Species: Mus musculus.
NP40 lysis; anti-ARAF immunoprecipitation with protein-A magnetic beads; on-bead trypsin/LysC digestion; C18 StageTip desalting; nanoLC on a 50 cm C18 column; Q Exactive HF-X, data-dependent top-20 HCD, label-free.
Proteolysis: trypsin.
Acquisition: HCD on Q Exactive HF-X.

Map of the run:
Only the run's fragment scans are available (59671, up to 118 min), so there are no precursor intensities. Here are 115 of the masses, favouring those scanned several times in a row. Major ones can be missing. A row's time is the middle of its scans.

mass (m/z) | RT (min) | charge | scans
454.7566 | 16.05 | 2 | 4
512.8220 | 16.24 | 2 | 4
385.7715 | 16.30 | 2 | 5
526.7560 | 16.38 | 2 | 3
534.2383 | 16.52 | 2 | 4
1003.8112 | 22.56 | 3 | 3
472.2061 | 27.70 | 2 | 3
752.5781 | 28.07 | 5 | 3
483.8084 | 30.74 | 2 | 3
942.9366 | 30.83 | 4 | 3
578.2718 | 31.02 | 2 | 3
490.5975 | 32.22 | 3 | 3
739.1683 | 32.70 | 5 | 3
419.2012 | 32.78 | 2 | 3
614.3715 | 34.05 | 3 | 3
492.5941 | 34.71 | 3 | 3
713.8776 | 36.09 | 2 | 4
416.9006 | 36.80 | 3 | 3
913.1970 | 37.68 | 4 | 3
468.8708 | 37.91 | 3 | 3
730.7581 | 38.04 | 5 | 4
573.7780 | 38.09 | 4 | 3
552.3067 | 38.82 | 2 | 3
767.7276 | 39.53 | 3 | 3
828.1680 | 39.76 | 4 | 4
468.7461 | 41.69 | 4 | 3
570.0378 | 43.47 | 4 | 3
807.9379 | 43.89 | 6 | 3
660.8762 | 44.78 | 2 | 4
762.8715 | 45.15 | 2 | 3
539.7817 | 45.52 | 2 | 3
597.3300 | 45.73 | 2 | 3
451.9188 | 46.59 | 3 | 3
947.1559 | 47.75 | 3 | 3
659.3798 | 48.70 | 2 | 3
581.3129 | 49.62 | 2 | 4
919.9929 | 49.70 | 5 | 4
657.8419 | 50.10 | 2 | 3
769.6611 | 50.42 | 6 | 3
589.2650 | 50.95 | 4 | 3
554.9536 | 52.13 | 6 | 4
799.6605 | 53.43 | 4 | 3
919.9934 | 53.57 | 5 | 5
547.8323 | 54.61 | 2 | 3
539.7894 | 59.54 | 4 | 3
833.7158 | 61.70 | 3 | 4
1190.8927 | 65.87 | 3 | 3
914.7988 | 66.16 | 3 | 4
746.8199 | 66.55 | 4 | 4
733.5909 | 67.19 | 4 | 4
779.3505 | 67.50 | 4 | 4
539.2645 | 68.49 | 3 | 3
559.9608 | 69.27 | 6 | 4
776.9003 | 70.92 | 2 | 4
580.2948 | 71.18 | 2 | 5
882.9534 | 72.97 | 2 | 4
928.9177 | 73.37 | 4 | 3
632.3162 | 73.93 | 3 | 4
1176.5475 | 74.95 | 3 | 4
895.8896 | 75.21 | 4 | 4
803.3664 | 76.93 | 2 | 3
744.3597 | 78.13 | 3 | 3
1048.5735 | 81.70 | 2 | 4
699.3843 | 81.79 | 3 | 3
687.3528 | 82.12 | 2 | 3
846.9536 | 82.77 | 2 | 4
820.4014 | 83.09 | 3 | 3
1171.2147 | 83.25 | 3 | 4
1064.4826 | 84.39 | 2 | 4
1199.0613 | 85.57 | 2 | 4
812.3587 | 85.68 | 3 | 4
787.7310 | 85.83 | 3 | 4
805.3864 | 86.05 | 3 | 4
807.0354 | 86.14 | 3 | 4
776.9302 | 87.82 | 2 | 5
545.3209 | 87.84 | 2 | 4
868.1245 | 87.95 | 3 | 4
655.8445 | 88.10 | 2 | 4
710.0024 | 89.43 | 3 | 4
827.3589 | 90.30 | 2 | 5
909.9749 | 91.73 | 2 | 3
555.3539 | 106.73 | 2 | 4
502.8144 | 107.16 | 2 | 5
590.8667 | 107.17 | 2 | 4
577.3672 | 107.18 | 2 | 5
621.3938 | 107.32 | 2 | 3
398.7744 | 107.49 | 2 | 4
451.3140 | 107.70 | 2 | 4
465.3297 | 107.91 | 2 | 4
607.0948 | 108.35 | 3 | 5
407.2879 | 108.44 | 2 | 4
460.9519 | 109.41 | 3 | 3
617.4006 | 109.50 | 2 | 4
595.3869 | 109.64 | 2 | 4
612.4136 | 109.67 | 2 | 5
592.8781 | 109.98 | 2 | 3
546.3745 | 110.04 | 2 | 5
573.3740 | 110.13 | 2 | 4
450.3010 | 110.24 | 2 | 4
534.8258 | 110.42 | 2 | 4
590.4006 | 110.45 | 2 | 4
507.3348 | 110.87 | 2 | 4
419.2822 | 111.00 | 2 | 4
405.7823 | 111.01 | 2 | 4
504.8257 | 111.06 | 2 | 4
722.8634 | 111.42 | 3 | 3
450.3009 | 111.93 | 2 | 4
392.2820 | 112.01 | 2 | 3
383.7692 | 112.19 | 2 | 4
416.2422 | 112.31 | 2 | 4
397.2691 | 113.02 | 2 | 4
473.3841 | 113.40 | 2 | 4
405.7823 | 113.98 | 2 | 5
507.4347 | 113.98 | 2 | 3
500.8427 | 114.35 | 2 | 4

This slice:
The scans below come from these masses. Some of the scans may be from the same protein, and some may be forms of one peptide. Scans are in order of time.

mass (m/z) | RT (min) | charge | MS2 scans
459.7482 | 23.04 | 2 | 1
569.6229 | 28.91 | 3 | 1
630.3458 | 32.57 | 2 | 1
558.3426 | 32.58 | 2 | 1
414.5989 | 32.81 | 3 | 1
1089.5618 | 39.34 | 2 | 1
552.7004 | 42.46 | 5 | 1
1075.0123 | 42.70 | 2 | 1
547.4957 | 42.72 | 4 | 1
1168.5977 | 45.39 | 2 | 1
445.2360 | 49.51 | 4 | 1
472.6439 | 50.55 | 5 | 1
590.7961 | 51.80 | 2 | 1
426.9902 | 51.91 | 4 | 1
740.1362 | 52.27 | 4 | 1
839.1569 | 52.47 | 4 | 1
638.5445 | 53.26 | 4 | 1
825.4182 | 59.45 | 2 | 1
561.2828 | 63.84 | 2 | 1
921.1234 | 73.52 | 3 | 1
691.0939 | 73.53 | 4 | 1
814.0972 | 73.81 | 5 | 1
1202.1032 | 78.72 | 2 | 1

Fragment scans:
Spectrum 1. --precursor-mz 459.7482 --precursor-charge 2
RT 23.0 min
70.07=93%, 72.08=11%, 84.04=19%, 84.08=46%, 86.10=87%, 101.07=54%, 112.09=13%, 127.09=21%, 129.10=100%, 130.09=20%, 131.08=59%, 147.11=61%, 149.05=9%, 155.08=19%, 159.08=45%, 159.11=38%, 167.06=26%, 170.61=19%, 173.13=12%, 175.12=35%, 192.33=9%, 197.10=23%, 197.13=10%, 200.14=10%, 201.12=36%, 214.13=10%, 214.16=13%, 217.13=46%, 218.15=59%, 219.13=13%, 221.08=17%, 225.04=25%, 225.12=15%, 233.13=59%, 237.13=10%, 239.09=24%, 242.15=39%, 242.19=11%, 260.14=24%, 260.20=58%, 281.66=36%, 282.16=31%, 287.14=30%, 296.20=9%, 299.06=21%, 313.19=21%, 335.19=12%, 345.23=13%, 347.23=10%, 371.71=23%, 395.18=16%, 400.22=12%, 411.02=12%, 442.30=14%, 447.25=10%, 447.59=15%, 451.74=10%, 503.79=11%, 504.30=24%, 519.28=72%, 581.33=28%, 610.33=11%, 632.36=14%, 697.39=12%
Interpretation: SAQLPSTSK
Probability correct: 95%
Not ruled out: none
Source protein: E3 ubiquitin-protein ligase TRIP12 (Trip12, G5E870)
Labelled peaks: 70.07 -> immonium P | 84.04 -> immonium Q-NH3 | 84.08 -> immonium K-NH3 | 86.10 -> immonium L/I | 101.07 -> immonium Q | 129.10 -> y1-H2O | 130.09 -> y1-NH3 | 131.08 -> a2 | 147.11 -> y1 | 159.08 -> b2 | 260.14 -> y5^2 | 287.14 -> b3 | 313.19 -> int. AQL | 335.19 -> y3 | 371.71 -> y7-H2O^2 | 400.22 -> b4 | 519.28 -> y5 | 632.36 -> y6

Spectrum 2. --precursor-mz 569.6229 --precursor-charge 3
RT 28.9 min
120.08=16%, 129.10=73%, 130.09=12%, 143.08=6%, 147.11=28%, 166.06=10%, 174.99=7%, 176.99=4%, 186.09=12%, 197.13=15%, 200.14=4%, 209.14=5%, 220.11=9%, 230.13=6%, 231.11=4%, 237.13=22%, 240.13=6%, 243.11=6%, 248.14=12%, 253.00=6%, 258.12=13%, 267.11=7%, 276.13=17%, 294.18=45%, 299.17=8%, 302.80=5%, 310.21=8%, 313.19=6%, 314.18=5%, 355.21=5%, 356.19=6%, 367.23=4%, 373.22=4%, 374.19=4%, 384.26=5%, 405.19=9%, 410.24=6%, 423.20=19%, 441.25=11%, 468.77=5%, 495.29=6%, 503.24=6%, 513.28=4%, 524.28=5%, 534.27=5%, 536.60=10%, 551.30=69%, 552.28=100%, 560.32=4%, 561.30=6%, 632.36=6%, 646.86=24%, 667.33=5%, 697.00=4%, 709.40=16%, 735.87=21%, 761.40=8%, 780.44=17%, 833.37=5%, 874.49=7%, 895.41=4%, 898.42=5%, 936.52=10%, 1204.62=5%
Interpretation: VHHEMQALEKEVEK
Probability correct: 99%
Not ruled out: none
Source protein: Mediator of RNA polymerase II transcription subunit 4 (Med4, Q9CQA5)
Labelled peaks: 129.10 -> y1-H2O | 130.09 -> y1-NH3 | 147.11 -> y1 | 209.14 -> a2 | 237.13 -> b2 | 374.19 -> b3 | 503.24 -> b4 | 536.60 -> y13^3 | 632.36 -> y5 | 667.33 -> y11^2 | 735.87 -> y12^2 | 761.40 -> y6 | 833.37 -> b7 | 874.49 -> y7 | 1204.62 -> y10

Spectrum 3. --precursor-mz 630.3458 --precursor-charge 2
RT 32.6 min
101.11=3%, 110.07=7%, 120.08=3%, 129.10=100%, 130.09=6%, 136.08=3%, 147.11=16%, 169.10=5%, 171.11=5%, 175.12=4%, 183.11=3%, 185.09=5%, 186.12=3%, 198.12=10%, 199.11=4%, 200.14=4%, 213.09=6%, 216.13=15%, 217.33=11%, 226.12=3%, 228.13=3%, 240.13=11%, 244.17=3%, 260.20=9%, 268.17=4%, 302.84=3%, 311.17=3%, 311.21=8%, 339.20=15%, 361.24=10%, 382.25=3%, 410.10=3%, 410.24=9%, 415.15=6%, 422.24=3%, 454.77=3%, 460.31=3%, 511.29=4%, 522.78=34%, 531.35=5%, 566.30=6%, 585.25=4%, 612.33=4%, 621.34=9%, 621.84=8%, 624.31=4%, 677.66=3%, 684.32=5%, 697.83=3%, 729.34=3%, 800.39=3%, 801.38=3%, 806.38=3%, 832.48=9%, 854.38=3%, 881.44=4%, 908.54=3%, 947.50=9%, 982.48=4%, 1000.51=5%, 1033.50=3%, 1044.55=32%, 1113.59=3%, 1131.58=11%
Interpretation: KSPDSDVAVTLK
Probability correct: 99%
Not ruled out: none
Source protein: Eukaryotic translation initiation factor 5B (Eif5b, Q05D44)
Labelled peaks: 101.11 -> a1 | 129.10 -> y1-H2O | 130.09 -> y1-NH3 | 147.11 -> y1 | 171.11 -> int. VA | 185.09 -> int. SP | 198.12 -> b2-H2O | 199.11 -> b2-NH3 | 213.09 -> int. PD | 216.13 -> b2 | 260.20 -> y2 | 361.24 -> y3 | 415.15 -> int. PDSD | 460.31 -> y4 | 522.78 -> y10^2 | 531.35 -> y5 | 566.30 -> y11^2 | 585.25 -> int. PDSDVA | 621.34 -> prec-H2O^2 | 621.84 -> prec-NH3^2 | 729.34 -> b7 | 800.39 -> b8 | 832.48 -> y8 | 881.44 -> b9-H2O | 947.50 -> y9 | 982.48 -> b10-H2O | 1000.51 -> b10 | 1044.55 -> y10 | 1113.59 -> b11 | 1131.58 -> y11

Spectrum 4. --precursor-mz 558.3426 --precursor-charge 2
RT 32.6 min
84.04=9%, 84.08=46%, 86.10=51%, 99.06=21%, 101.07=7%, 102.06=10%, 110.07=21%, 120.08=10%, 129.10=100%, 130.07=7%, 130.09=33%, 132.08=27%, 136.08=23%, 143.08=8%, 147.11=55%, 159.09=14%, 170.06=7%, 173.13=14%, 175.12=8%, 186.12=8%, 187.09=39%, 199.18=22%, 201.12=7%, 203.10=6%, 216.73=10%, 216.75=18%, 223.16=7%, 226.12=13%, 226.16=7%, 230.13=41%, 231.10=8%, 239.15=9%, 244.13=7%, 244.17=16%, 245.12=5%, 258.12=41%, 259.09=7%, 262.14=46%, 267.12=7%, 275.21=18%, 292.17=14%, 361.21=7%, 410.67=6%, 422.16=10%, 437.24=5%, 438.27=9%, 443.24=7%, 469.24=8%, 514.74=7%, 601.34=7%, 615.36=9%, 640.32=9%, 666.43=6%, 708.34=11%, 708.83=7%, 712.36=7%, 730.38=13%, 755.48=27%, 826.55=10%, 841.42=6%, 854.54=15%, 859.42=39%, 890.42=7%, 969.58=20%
Interpretation: VRIITTAVDK
Probability correct: 90%
Not ruled out: none
Source protein: Uridine-cytidine kinase-like 1 (Uckl1, Q91YL3)
Labelled peaks: 84.08 -> immonium K-NH3 | 86.10 -> immonium L/I | 129.10 -> y1-H2O | 130.09 -> y1-NH3 | 147.11 -> y1 | 239.15 -> b2-NH3 | 244.13 -> y2-H2O | 245.12 -> y2-NH3 | 262.14 -> y2 | 361.21 -> y3 | 666.43 -> b6-H2O | 755.48 -> b7 | 826.55 -> a8 | 854.54 -> b8 | 969.58 -> b9

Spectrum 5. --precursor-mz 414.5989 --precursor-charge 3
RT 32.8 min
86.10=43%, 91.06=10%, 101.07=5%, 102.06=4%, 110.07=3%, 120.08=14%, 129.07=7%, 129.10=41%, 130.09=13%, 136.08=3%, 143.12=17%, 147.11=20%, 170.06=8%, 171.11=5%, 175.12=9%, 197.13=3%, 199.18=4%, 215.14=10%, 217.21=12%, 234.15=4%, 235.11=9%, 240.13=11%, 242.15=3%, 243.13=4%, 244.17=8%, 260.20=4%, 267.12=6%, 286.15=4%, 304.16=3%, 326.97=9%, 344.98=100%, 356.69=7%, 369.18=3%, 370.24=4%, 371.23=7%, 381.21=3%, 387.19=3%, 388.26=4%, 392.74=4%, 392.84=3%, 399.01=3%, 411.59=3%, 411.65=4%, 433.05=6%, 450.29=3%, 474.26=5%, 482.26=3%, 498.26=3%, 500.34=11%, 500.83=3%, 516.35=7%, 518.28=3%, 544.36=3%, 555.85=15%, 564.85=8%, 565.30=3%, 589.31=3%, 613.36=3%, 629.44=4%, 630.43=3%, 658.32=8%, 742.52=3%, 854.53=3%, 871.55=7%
Interpretation: LEKELLKQIK
Probability correct: 99%
Not ruled out: none
Source protein: Eukaryotic translation initiation factor 4 gamma 2 (Eif4g2, Q62448)
Labelled peaks: 86.10 -> immonium L/I | 101.07 -> immonium Q | 102.06 -> immonium E | 129.10 -> y1-H2O | 130.09 -> y1-NH3 | 147.11 -> y1 | 215.14 -> a2 | 243.13 -> b2 | 260.20 -> y2 | 369.18 -> int. EKE-H2O | 370.24 -> y3-H2O | 371.23 -> b3 | 387.19 -> int. EKE | 388.26 -> y3 | 482.26 -> b4-H2O | 500.34 -> y8^2 | 516.35 -> y4 | 555.85 -> y9-H2O^2 | 564.85 -> y9^2 | 613.36 -> b5 | 629.44 -> y5 | 742.52 -> y6 | 854.53 -> b7 | 871.55 -> y7

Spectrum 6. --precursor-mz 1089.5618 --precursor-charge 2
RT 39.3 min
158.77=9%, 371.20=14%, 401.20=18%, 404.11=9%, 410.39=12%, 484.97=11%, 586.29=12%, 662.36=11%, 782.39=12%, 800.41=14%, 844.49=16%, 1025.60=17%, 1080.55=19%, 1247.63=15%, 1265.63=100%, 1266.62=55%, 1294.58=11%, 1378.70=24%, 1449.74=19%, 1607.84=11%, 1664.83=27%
Interpretation: LSEALGSAALPSHSSAISQHSK
Probability correct: 90%
Not ruled out: none
Source protein: a variant or close relative of Alpha-ketoglutarate dehydrogenase component 4 (Kgd4, Q9CQX8)
Labelled peaks: 371.20 -> y3 | 401.20 -> b4 | 586.29 -> y5 | 782.39 -> b9-H2O | 800.41 -> b9 | 1080.55 -> prec-H2O^2 | 1247.63 -> y12-H2O | 1265.63 -> y12 | 1378.70 -> y13 | 1449.74 -> y14 | 1607.84 -> y16 | 1664.83 -> y17

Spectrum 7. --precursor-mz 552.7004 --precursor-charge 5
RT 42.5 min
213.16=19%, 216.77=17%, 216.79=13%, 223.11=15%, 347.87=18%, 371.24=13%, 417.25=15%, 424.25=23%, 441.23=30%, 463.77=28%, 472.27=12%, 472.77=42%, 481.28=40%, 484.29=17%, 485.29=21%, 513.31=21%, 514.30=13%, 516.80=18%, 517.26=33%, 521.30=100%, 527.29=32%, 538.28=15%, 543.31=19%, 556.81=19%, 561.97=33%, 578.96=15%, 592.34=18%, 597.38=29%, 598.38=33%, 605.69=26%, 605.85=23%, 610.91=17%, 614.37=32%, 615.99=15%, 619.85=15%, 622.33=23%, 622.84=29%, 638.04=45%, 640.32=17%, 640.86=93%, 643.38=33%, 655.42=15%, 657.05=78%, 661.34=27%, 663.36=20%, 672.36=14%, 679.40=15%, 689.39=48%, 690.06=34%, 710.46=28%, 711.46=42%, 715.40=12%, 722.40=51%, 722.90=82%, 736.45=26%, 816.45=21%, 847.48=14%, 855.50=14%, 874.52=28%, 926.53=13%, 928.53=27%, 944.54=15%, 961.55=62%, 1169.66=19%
Interpretation: RYRPRDYTVNLDGQVAEAGVKPVR
Probability correct: 90%
Not ruled out: none
Source protein: Mediator of RNA polymerase II transcription subunit 26 (Med26, Q7TN02)
Labelled peaks: 371.24 -> y3 | 441.23 -> b10^3 | 463.77 -> y9^2 | 513.31 -> y10^2 | 517.26 -> b12^3 | 578.96 -> b14^3 | 605.85 -> y12^2 | 655.42 -> y6 | 661.34 -> b10^2 | 663.36 -> y13^2 | 855.50 -> y8 | 926.53 -> y9

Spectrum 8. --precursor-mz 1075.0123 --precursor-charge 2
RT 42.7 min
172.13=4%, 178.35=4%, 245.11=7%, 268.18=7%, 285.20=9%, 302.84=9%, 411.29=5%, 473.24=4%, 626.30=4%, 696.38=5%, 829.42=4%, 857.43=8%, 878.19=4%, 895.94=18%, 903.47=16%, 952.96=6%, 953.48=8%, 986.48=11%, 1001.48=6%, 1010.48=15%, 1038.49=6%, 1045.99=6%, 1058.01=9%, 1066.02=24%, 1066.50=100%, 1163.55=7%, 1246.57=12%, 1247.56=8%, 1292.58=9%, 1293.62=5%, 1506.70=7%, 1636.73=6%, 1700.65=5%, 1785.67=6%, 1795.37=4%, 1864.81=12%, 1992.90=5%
Interpretation: RKPMSQEEMEFIQRGGPE
Probability correct: 99%
Not ruled out: none
Source protein: Alpha-ketoglutarate dehydrogenase component 4 (Kgd4, Q9CQX8)
Labelled peaks: 245.11 -> y2 | 268.18 -> b2-NH3 | 285.20 -> b2 | 626.30 -> y6-NH3 | 857.43 -> b7 | 895.94 -> b14^2 | 903.47 -> y8 | 952.96 -> b16^2 | 986.48 -> b8 | 1001.48 -> b17^2 | 1066.02 -> prec-H2O^2 | 1066.50 -> prec-NH3^2 | 1163.55 -> y10 | 1246.57 -> b10 | 1292.58 -> y11 | 1506.70 -> b12 | 1636.73 -> y14 | 1864.81 -> y16 | 1992.90 -> y17

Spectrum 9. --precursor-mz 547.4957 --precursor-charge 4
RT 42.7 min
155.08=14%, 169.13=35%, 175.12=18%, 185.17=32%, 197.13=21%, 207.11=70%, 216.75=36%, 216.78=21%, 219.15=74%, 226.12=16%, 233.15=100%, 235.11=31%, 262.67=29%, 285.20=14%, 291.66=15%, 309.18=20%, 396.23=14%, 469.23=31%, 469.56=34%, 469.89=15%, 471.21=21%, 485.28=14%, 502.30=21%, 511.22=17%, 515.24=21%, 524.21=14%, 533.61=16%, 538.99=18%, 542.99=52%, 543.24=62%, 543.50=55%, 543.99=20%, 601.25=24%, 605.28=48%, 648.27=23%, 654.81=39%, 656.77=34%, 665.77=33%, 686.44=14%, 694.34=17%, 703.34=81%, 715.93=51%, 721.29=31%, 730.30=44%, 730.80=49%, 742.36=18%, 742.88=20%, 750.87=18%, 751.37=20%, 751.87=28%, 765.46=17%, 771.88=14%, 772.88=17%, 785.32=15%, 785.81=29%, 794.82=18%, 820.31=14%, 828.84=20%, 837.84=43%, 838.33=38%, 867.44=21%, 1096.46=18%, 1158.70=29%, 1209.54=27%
Interpretation: no peptide assigned

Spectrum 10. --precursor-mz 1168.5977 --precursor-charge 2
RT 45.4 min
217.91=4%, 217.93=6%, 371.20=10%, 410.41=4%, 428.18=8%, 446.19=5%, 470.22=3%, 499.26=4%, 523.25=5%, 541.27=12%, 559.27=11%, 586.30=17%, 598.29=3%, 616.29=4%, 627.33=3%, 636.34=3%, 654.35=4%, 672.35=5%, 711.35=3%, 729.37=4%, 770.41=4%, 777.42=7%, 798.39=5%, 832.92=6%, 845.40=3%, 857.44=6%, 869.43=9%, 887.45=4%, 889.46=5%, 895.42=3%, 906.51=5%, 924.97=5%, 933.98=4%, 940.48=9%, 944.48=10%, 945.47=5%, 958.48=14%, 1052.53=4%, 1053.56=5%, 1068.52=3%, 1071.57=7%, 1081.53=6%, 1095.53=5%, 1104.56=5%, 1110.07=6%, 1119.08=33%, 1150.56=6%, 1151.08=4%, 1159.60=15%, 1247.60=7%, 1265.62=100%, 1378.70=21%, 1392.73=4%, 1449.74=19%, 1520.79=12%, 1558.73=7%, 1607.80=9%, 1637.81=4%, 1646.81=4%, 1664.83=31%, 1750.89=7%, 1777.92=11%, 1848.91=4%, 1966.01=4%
Interpretation: LSASEALGSAALPSHSSAISQHSK
Probability correct: 99%
Not ruled out: none
Source protein: Alpha-ketoglutarate dehydrogenase component 4 (Kgd4, Q9CQX8)
Labelled peaks: 371.20 -> y3 | 470.22 -> b5-H2O | 499.26 -> y4 | 541.27 -> b6-H2O | 559.27 -> b6 | 586.30 -> y5 | 654.35 -> b7-H2O | 672.35 -> b7 | 711.35 -> b8-H2O | 729.37 -> b8 | 770.41 -> y7 | 798.39 -> b9-H2O | 832.92 -> y17^2 | 857.44 -> y8 | 869.43 -> b10-H2O | 887.45 -> b10 | 889.46 -> y18^2 | 924.97 -> y19^2 | 940.48 -> b11-H2O | 944.48 -> y9 | 958.48 -> b11 | 1053.56 -> b12-H2O | 1068.52 -> y22^2 | 1071.57 -> b12 | 1081.53 -> y10 | 1095.53 -> b23^2 | 1150.56 -> y11-H2O | 1159.60 -> prec-H2O^2 | 1247.60 -> y12-H2O | 1265.62 -> y12 | 1378.70 -> y13 | 1392.73 -> b15 | 1449.74 -> y14 | 1520.79 -> y15 | 1607.80 -> y16 | 1637.81 -> b18 | 1646.81 -> y17-H2O | 1664.83 -> y17 | 1750.89 -> b19 | 1777.92 -> y18 | 1966.01 -> b21

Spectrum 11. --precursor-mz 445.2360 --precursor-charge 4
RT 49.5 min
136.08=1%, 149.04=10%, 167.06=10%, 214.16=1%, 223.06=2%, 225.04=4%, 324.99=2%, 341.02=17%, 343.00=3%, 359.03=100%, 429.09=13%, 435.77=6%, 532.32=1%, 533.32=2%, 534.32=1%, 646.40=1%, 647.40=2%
Interpretation: SVQVPIYDFTTHSRK
Probability correct: 60%
Not ruled out: none
Source protein: Uridine-cytidine kinase-like 1 (Uckl1, Q91YL3), if the peptide is right
Labelled peaks: 136.08 -> immonium Y

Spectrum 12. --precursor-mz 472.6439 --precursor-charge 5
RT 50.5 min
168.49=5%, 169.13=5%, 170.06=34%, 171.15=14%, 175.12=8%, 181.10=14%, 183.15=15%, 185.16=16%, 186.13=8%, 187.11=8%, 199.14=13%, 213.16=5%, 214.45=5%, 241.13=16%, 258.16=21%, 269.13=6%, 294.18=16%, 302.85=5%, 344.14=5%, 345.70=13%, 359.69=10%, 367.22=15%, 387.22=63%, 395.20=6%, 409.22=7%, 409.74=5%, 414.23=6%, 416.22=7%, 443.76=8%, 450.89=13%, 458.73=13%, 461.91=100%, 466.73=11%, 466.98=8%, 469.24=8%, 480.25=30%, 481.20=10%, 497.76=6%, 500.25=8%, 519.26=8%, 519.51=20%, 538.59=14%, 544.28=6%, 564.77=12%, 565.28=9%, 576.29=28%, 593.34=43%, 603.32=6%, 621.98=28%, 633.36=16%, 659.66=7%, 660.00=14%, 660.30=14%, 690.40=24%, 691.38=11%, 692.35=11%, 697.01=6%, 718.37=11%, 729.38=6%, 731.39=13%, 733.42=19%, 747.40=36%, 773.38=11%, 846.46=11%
Interpretation: WVPLHLDDVRPDSQERPGSR
Probability correct: 99%
Not ruled out: none
Source protein: La ribonucleoprotein 1B (Larp1b, F6U5V1)
Labelled peaks: 175.12 -> y1 | 258.16 -> a2 | 344.14 -> int. LDD | 416.22 -> y4 | 458.73 -> y8^2 | 461.91 -> y12^3 | 469.24 -> prec-NH3^5 | 500.25 -> y13^3 | 538.59 -> y14^3 | 564.77 -> y10^2 | 576.29 -> y15^3 | 621.98 -> y16^3 | 633.36 -> b5 | 659.66 -> y17^3 | 660.00 -> y17^3 isotope | 692.35 -> y12^2

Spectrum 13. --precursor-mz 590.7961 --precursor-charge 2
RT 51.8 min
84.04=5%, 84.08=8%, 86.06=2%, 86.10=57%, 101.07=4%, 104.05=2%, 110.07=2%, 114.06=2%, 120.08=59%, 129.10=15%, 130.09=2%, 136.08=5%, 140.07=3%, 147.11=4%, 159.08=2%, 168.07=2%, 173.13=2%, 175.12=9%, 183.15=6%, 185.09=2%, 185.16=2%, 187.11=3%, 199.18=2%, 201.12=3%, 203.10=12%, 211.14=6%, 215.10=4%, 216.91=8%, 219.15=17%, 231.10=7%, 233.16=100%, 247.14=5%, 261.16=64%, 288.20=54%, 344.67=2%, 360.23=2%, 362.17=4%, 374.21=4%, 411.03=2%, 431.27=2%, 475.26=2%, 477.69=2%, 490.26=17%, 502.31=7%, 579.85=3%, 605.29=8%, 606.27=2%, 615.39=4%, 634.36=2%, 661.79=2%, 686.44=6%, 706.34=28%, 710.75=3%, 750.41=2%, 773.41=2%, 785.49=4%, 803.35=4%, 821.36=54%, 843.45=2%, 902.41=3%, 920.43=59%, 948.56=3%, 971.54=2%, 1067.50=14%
Interpretation: IFVDTDSDIR
Probability correct: 99%
Not ruled out: none
Source protein: Uridine-cytidine kinase-like 1 (Uckl1, Q91YL3)
Labelled peaks: 86.10 -> immonium L/I | 120.08 -> immonium F | 175.12 -> y1 | 187.11 -> int. VD-CO | 215.10 -> int. VD | 219.15 -> int. FV-CO | 233.16 -> a2 | 247.14 -> int. FV | 261.16 -> b2 | 288.20 -> y2 | 344.67 -> y6-H2O^2 | 360.23 -> b3 | 362.17 -> int. FVD | 475.26 -> b4 | 490.26 -> y4 | 605.29 -> y5 | 706.34 -> y6 | 803.35 -> y7-H2O | 821.36 -> y7 | 920.43 -> y8 | 1067.50 -> y9

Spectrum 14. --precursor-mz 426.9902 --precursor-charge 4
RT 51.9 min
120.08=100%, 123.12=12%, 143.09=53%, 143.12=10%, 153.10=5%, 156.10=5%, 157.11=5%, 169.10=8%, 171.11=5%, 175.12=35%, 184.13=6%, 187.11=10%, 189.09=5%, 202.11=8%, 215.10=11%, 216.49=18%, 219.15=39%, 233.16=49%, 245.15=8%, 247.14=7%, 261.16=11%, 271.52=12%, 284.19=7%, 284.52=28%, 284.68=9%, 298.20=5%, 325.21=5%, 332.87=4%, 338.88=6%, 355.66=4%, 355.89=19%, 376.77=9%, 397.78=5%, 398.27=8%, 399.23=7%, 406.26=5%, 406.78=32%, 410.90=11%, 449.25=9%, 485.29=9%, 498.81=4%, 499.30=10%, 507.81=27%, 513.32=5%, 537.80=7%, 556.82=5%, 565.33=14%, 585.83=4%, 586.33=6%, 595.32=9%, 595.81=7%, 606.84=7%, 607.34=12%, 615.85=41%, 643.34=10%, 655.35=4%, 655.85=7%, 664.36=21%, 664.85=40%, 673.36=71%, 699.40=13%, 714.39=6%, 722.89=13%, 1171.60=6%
Interpretation: IFVDTDSDIRLVRR
Probability correct: 99%
Not ruled out: none
Source protein: Uridine-cytidine kinase-like 1 (Uckl1, Q91YL3)
Labelled peaks: 120.08 -> immonium F | 157.11 -> y1-H2O | 175.12 -> y1 | 187.11 -> int. VD-CO | 215.10 -> int. VD | 219.15 -> int. FV-CO | 233.16 -> a2 | 247.14 -> int. FV | 261.16 -> b2 | 271.52 -> y6^3 | 338.88 -> y8^3 | 398.27 -> y6-NH3^2 | 406.78 -> y6^2 | 410.90 -> y10^3 | 449.25 -> y11^3 | 498.81 -> y8-H2O^2 | 499.30 -> y8-NH3^2 | 507.81 -> y8^2 | 556.82 -> y9-NH3^2 | 565.33 -> y9^2 | 606.84 -> y10-H2O^2 | 607.34 -> y10-NH3^2 | 615.85 -> y10^2 | 664.36 -> y11-H2O^2 | 664.85 -> y11-NH3^2 | 673.36 -> y11^2 | 714.39 -> y12-NH3^2 | 722.89 -> y12^2

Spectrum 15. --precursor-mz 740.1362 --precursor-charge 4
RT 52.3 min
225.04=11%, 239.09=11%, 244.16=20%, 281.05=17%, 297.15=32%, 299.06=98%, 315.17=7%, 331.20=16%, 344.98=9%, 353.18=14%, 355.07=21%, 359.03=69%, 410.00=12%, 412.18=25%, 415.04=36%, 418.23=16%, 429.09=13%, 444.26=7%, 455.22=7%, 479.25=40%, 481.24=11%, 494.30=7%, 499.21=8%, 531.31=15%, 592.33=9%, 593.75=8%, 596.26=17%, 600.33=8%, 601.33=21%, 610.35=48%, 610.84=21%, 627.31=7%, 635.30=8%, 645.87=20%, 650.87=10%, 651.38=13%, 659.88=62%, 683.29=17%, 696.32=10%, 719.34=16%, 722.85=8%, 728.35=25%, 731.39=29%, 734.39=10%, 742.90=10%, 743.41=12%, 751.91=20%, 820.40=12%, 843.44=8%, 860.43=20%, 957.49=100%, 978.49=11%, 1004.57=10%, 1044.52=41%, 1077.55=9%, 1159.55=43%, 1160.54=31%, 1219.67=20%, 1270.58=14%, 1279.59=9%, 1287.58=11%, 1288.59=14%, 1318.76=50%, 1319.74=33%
Interpretation: KLPQHLSTVGTGVPSPAQDSPEAELSSPK
Probability correct: 99%
Not ruled out: none
Source protein: La ribonucleoprotein 1B (Larp1b, F6U5V1)
Labelled peaks: 244.16 -> y2 | 297.15 -> int. PAQ | 315.17 -> int. VGTG | 331.20 -> y3 | 353.18 -> int. PSPA | 412.18 -> int. PAQD | 418.23 -> y4 | 444.26 -> b8-H2O^2 | 479.25 -> y9^2 | 481.24 -> int. PSPAQ | 499.21 -> int. PAQDS | 531.31 -> y5 | 600.33 -> b18^3 | 601.33 -> b12-H2O^2 | 610.35 -> b12^2 | 635.30 -> y12-H2O^2 | 650.87 -> b13-H2O^2 | 651.38 -> b13-NH3^2 | 659.88 -> b13^2 | 719.34 -> y14-H2O^2 | 728.35 -> y14^2 | 731.39 -> y7 | 742.90 -> b15-H2O^2 | 743.41 -> b15-NH3^2 | 751.91 -> b15^2 | 820.40 -> y16^2 | 860.43 -> y8 | 957.49 -> y9 | 1044.52 -> y10 | 1077.55 -> y22^2 | 1159.55 -> y11 | 1219.67 -> b12 | 1270.58 -> y12-NH3 | 1287.58 -> y12 | 1288.59 -> y12 isotope | 1318.76 -> b13

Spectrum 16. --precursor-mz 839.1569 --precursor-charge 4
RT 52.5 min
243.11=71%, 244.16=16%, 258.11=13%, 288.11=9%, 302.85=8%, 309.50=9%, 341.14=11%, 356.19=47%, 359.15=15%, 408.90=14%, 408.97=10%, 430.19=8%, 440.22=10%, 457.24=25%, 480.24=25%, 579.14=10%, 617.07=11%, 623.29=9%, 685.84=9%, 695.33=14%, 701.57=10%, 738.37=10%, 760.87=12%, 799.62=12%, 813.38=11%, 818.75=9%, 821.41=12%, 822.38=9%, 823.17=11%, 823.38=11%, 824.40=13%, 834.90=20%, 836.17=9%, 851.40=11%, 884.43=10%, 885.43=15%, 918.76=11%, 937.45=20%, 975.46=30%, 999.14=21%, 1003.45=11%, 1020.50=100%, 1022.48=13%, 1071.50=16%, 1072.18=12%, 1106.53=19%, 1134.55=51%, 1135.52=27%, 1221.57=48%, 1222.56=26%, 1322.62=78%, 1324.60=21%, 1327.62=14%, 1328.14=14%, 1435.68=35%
Interpretation: AADTANGVELEAPRQEPSFHVSSWEKEGSPK
Probability correct: 90%
Not ruled out: none
Source protein: Proline-rich coiled-coil 2B (Prrc2b, F8WHT3)
Labelled peaks: 243.11 -> int. ANG | 244.16 -> y2 | 258.11 -> b3 | 288.11 -> int. ADT | 341.14 -> b4-H2O | 359.15 -> b4 | 430.19 -> b5 | 685.84 -> y12^2 | 834.90 -> prec-NH3^4 | 885.43 -> y23^3 | 937.45 -> y25^3 | 975.46 -> y26^3 | 999.14 -> y27^3 | 1071.50 -> b11 | 1106.53 -> y19^2 | 1134.55 -> y10 | 1221.57 -> b13-H2O | 1222.56 -> b13-NH3

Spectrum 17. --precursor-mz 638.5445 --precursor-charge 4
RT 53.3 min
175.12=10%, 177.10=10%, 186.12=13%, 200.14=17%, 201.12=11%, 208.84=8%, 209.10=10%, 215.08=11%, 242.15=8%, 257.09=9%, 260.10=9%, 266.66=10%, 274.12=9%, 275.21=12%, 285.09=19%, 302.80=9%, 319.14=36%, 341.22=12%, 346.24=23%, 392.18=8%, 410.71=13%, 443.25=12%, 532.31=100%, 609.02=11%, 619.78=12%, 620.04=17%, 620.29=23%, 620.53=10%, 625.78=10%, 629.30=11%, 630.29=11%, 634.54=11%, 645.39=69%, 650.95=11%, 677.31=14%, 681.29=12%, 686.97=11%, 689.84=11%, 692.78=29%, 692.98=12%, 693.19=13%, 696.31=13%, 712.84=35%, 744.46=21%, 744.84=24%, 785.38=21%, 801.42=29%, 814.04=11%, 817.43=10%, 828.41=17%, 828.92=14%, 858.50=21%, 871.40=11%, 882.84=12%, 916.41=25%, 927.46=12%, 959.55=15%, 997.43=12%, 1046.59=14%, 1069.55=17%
Interpretation: QERLEEMFPDEM[+15.9949]DTPRDVAAR
Probability correct: 90%
Not ruled out: none
Source protein: Pre-rRNA-processing protein TSR1 homolog (Tsr1, Q5SWD9)
Labelled peaks: 175.12 -> y1 | 443.25 -> y8^2 | 630.29 -> y11-NH3^2 | 696.31 -> y12^2 | 712.84 -> y13-CH4SO^2 | 744.84 -> y13^2 | 785.38 -> b6 | 916.41 -> b7

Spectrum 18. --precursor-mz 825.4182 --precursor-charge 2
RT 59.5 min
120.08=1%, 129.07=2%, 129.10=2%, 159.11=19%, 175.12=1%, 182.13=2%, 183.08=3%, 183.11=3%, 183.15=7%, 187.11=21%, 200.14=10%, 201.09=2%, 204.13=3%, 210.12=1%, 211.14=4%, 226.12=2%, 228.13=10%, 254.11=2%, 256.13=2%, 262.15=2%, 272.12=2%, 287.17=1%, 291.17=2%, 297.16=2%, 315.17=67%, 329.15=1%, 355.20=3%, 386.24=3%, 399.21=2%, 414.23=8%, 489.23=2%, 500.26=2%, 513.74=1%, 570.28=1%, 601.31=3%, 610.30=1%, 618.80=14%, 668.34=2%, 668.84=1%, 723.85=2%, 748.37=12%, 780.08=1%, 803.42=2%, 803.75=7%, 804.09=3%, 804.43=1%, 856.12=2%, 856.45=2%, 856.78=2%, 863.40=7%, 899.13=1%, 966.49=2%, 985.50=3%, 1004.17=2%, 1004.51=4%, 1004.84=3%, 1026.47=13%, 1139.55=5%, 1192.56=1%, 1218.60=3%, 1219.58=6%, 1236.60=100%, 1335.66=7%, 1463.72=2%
Interpretation: SVQVPIYDFTTHSR
Probability correct: 99%
Not ruled out: none
Source protein: Uridine-cytidine kinase-like 1 (Uckl1, Q91YL3)
Labelled peaks: 120.08 -> immonium F | 159.11 -> a2 | 175.12 -> y1 | 183.15 -> int. PI-CO | 187.11 -> b2 | 200.14 -> int. VQ-CO | 211.14 -> int. PI | 228.13 -> int. VQ | 262.15 -> y2 | 287.17 -> a3 | 297.16 -> b3-H2O | 315.17 -> b3 | 386.24 -> a4 | 399.21 -> y3 | 414.23 -> b4 | 489.23 -> int. PIYD | 500.26 -> y4 | 513.74 -> y8^2 | 570.28 -> y9^2 | 601.31 -> y5 | 618.80 -> y10^2 | 668.34 -> y11^2 | 723.85 -> y12-NH3^2 | 748.37 -> y6 | 863.40 -> y7 | 1026.47 -> y8 | 1139.55 -> y9 | 1218.60 -> y10-H2O | 1219.58 -> y10-NH3 | 1236.60 -> y10 | 1335.66 -> y11 | 1463.72 -> y12

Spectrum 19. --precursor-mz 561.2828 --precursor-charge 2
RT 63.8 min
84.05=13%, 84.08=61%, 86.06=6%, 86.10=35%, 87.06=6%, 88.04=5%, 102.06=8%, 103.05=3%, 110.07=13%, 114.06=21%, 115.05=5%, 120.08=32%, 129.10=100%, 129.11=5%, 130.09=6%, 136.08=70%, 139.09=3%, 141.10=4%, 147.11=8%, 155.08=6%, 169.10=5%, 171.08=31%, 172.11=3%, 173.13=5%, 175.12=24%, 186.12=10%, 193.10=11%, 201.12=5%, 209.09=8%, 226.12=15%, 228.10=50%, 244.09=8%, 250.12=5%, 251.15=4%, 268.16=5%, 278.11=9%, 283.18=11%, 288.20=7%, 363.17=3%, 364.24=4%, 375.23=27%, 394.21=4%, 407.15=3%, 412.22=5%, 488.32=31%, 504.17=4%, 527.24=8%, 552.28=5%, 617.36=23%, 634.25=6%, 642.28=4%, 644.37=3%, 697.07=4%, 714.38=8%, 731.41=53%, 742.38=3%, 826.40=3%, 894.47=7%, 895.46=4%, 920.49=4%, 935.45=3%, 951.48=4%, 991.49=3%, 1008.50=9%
Interpretation: [+42.0106]-AGGYNELSIR
Probability correct: 99%
Not ruled out: none
Source protein: C130026I21Rik protein (Sp140l2, Q922J2)
Labelled peaks: 84.05 -> immonium E-H2O | 86.06 -> a1 | 86.10 -> immonium L/I | 87.06 -> immonium N | 102.06 -> immonium E | 114.06 -> b1 | 115.05 -> int. GG | 129.11 -> immonium R | 136.08 -> immonium Y | 171.08 -> b2 | 173.13 -> int. LS-CO | 175.12 -> y1 | 201.12 -> int. LS | 228.10 -> b3 | 244.09 -> int. NE | 250.12 -> int. YN-CO | 278.11 -> int. YN | 288.20 -> y2 | 375.23 -> y3 | 407.15 -> int. YNE | 488.32 -> y4 | 552.28 -> prec-H2O^2 | 617.36 -> y5 | 634.25 -> b6 | 714.38 -> y6-NH3 | 731.41 -> y6 | 894.47 -> y7 | 991.49 -> y9-NH3

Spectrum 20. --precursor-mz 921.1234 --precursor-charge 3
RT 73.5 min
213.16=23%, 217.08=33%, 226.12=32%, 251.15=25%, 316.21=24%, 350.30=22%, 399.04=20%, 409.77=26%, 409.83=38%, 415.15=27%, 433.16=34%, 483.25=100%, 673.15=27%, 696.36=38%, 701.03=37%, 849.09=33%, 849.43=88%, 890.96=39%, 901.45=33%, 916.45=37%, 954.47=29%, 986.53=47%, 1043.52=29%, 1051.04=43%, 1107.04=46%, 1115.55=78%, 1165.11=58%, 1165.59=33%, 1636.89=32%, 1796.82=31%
Interpretation: SESEVEEAAAIIAQRPDNPREFFR
Probability correct: 90%
Not ruled out: none
Source protein: Drebrin (Dbn1, Q9QXS6)
Labelled peaks: 217.08 -> b2 | 415.15 -> b4-H2O | 433.16 -> b4 | 483.25 -> y7^2 | 986.53 -> y17^2 | 1051.04 -> y18^2 | 1165.11 -> y20^2

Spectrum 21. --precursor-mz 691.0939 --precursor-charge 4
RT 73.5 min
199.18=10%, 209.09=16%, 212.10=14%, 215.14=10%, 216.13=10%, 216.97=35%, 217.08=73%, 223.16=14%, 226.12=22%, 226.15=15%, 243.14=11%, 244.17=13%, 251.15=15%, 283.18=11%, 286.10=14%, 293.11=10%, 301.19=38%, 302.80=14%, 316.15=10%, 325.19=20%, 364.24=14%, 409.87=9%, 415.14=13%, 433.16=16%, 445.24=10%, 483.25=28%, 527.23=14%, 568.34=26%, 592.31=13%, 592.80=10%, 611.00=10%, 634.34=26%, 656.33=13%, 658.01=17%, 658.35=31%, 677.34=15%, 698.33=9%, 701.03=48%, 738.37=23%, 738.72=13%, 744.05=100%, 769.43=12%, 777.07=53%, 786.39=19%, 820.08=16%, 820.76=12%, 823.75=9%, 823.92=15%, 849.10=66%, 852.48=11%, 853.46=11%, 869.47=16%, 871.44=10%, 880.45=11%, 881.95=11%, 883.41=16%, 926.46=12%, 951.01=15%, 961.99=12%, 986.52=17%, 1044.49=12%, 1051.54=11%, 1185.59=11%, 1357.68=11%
Same neutral mass as scan 20, in a different charge state and at about the same time. The peaks in common include that scan's b2, b4, y7^2 and y17^2.
Interpretation: SESEVEEAAAIIAQRPDNPREFFR
Probability correct: 90%
Not ruled out: none
Source protein: Drebrin (Dbn1, Q9QXS6)
Labelled peaks: 212.10 -> int. NP | 217.08 -> b2 | 286.10 -> b3-H2O | 316.15 -> int. SEV | 415.14 -> b4-H2O | 433.16 -> b4 | 483.25 -> y7^2 | 634.34 -> y16^3 | 658.01 -> y17^3 | 658.35 -> y10-H2O^2 | 677.34 -> int. PREFF | 701.03 -> y18^3 | 744.05 -> y19^3 | 777.07 -> y20^3 | 820.08 -> y21^3 | 849.10 -> y22^3 | 871.44 -> y14-NH3^2 | 951.01 -> y16^2 | 986.52 -> y17^2

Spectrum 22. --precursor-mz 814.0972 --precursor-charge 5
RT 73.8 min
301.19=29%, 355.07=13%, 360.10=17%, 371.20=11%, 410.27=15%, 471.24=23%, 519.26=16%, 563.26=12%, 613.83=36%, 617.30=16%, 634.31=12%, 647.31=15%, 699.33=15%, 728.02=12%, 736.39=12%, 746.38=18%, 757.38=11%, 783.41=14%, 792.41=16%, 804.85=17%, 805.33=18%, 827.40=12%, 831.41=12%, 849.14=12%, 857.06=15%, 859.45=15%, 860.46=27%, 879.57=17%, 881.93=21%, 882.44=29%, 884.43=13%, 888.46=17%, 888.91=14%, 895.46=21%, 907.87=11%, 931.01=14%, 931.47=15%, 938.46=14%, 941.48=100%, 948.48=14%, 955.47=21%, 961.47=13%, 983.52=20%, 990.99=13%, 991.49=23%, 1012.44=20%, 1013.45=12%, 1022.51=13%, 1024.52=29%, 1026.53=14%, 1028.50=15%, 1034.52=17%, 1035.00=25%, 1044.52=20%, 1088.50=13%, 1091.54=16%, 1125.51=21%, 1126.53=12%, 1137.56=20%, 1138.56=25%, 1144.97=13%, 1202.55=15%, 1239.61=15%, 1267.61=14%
Interpretation: unassigned

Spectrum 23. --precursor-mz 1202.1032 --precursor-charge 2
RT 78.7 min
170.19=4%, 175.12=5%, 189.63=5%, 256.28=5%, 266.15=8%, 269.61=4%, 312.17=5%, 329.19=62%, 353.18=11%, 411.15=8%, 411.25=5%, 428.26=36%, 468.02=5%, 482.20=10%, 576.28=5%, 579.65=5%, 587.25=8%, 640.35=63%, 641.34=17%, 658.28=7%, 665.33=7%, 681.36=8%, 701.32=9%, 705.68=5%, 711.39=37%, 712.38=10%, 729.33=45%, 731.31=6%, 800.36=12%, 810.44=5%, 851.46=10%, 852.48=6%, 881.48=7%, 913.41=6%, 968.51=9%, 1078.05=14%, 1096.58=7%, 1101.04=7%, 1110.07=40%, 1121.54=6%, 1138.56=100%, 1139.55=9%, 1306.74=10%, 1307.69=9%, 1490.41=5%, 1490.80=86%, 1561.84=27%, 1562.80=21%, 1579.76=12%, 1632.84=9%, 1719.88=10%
Interpretation: [+42.0106]-AAPPASM[+15.9949]SAAPSPLQSAVAPDVPGR
Probability correct: 99%
Not ruled out: none
Source protein: Uridine-cytidine kinase-like 1 (Uckl1, Q91YL3)
Labelled peaks: 175.12 -> y1 | 266.15 -> int. APP | 312.17 -> y3-NH3 | 329.19 -> y3 | 353.18 -> int. PPAS | 428.26 -> y4 | 587.25 -> int. PPASM[+15.9949]S | 640.35 -> y6 | 711.39 -> y7 | 810.44 -> y8 | 851.46 -> y18-H2O^2 | 881.48 -> y9 | 913.41 -> b10 | 968.51 -> y10 | 1096.58 -> y11 | 1101.04 -> y23-H2O^2 | 1110.07 -> y23^2 | 1306.74 -> y13 | 1490.80 -> y15 | 1561.84 -> y16 | 1632.84 -> y17 | 1719.88 -> y18

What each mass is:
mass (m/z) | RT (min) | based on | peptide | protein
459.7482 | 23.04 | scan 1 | SAQLPSTSK | Trip12
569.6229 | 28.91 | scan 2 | VHHEMQALEKEVEK | Med4
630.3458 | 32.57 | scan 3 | KSPDSDVAVTLK | Eif5b
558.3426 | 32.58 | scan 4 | VRIITTAVDK | Uckl1
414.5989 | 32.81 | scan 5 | LEKELLKQIK | Eif4g2
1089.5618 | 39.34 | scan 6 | LSEALGSAALPSHSSAISQHSK | a variant or close relative of Kgd4
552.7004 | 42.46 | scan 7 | RYRPRDYTVNLDGQVAEAGVKPVR | Med26
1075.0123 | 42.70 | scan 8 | RKPMSQEEMEFIQRGGPE | Kgd4
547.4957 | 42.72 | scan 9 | unlabelled | -
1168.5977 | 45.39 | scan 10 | LSASEALGSAALPSHSSAISQHSK | Kgd4
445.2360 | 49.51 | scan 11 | SVQVPIYDFTTHSRK (uncertain) | Uckl1, if the peptide is right
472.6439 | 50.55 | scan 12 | WVPLHLDDVRPDSQERPGSR | Larp1b
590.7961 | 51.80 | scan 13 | IFVDTDSDIR | Uckl1
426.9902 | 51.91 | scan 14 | IFVDTDSDIRLVRR | Uckl1
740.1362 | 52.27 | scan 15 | KLPQHLSTVGTGVPSPAQDSPEAELSSPK | Larp1b
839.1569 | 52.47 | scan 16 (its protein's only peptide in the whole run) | AADTANGVELEAPRQEPSFHVSSWEKEGSPK | Prrc2b (rests on one peptide)
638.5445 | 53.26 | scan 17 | QERLEEMFPDEM[+15.9949]DTPRDVAAR | Tsr1
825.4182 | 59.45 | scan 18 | SVQVPIYDFTTHSR | Uckl1
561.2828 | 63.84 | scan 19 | [+42.0106]-AGGYNELSIR | Sp140l2
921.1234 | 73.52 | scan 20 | SESEVEEAAAIIAQRPDNPREFFR | Dbn1
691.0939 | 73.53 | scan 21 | SESEVEEAAAIIAQRPDNPREFFR | Dbn1
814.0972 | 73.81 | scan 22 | unlabelled | -
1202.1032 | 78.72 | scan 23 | [+42.0106]-AAPPASM[+15.9949]SAAPSPLQSAVAPDVPGR | Uckl1

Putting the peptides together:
- Scans 4, 13, 14, 18 and 23: 5 peptides of Uridine-cytidine kinase-like 1 (Uckl1, Q91YL3). These scans cover residues 2-26, 177-190, 224-237 and 501-510 of its 548 residues. Scan 11 may belong here too.
- Scans 6, 8 and 10: 3 peptides of Alpha-ketoglutarate dehydrogenase component 4 (Kgd4, Q9CQX8) or of its close relatives.
- Scans 12 and 15: 2 peptides of La ribonucleoprotein 1B (Larp1b, F6U5V1). These scans cover residues 158-186 and 284-303 of its 541 residues.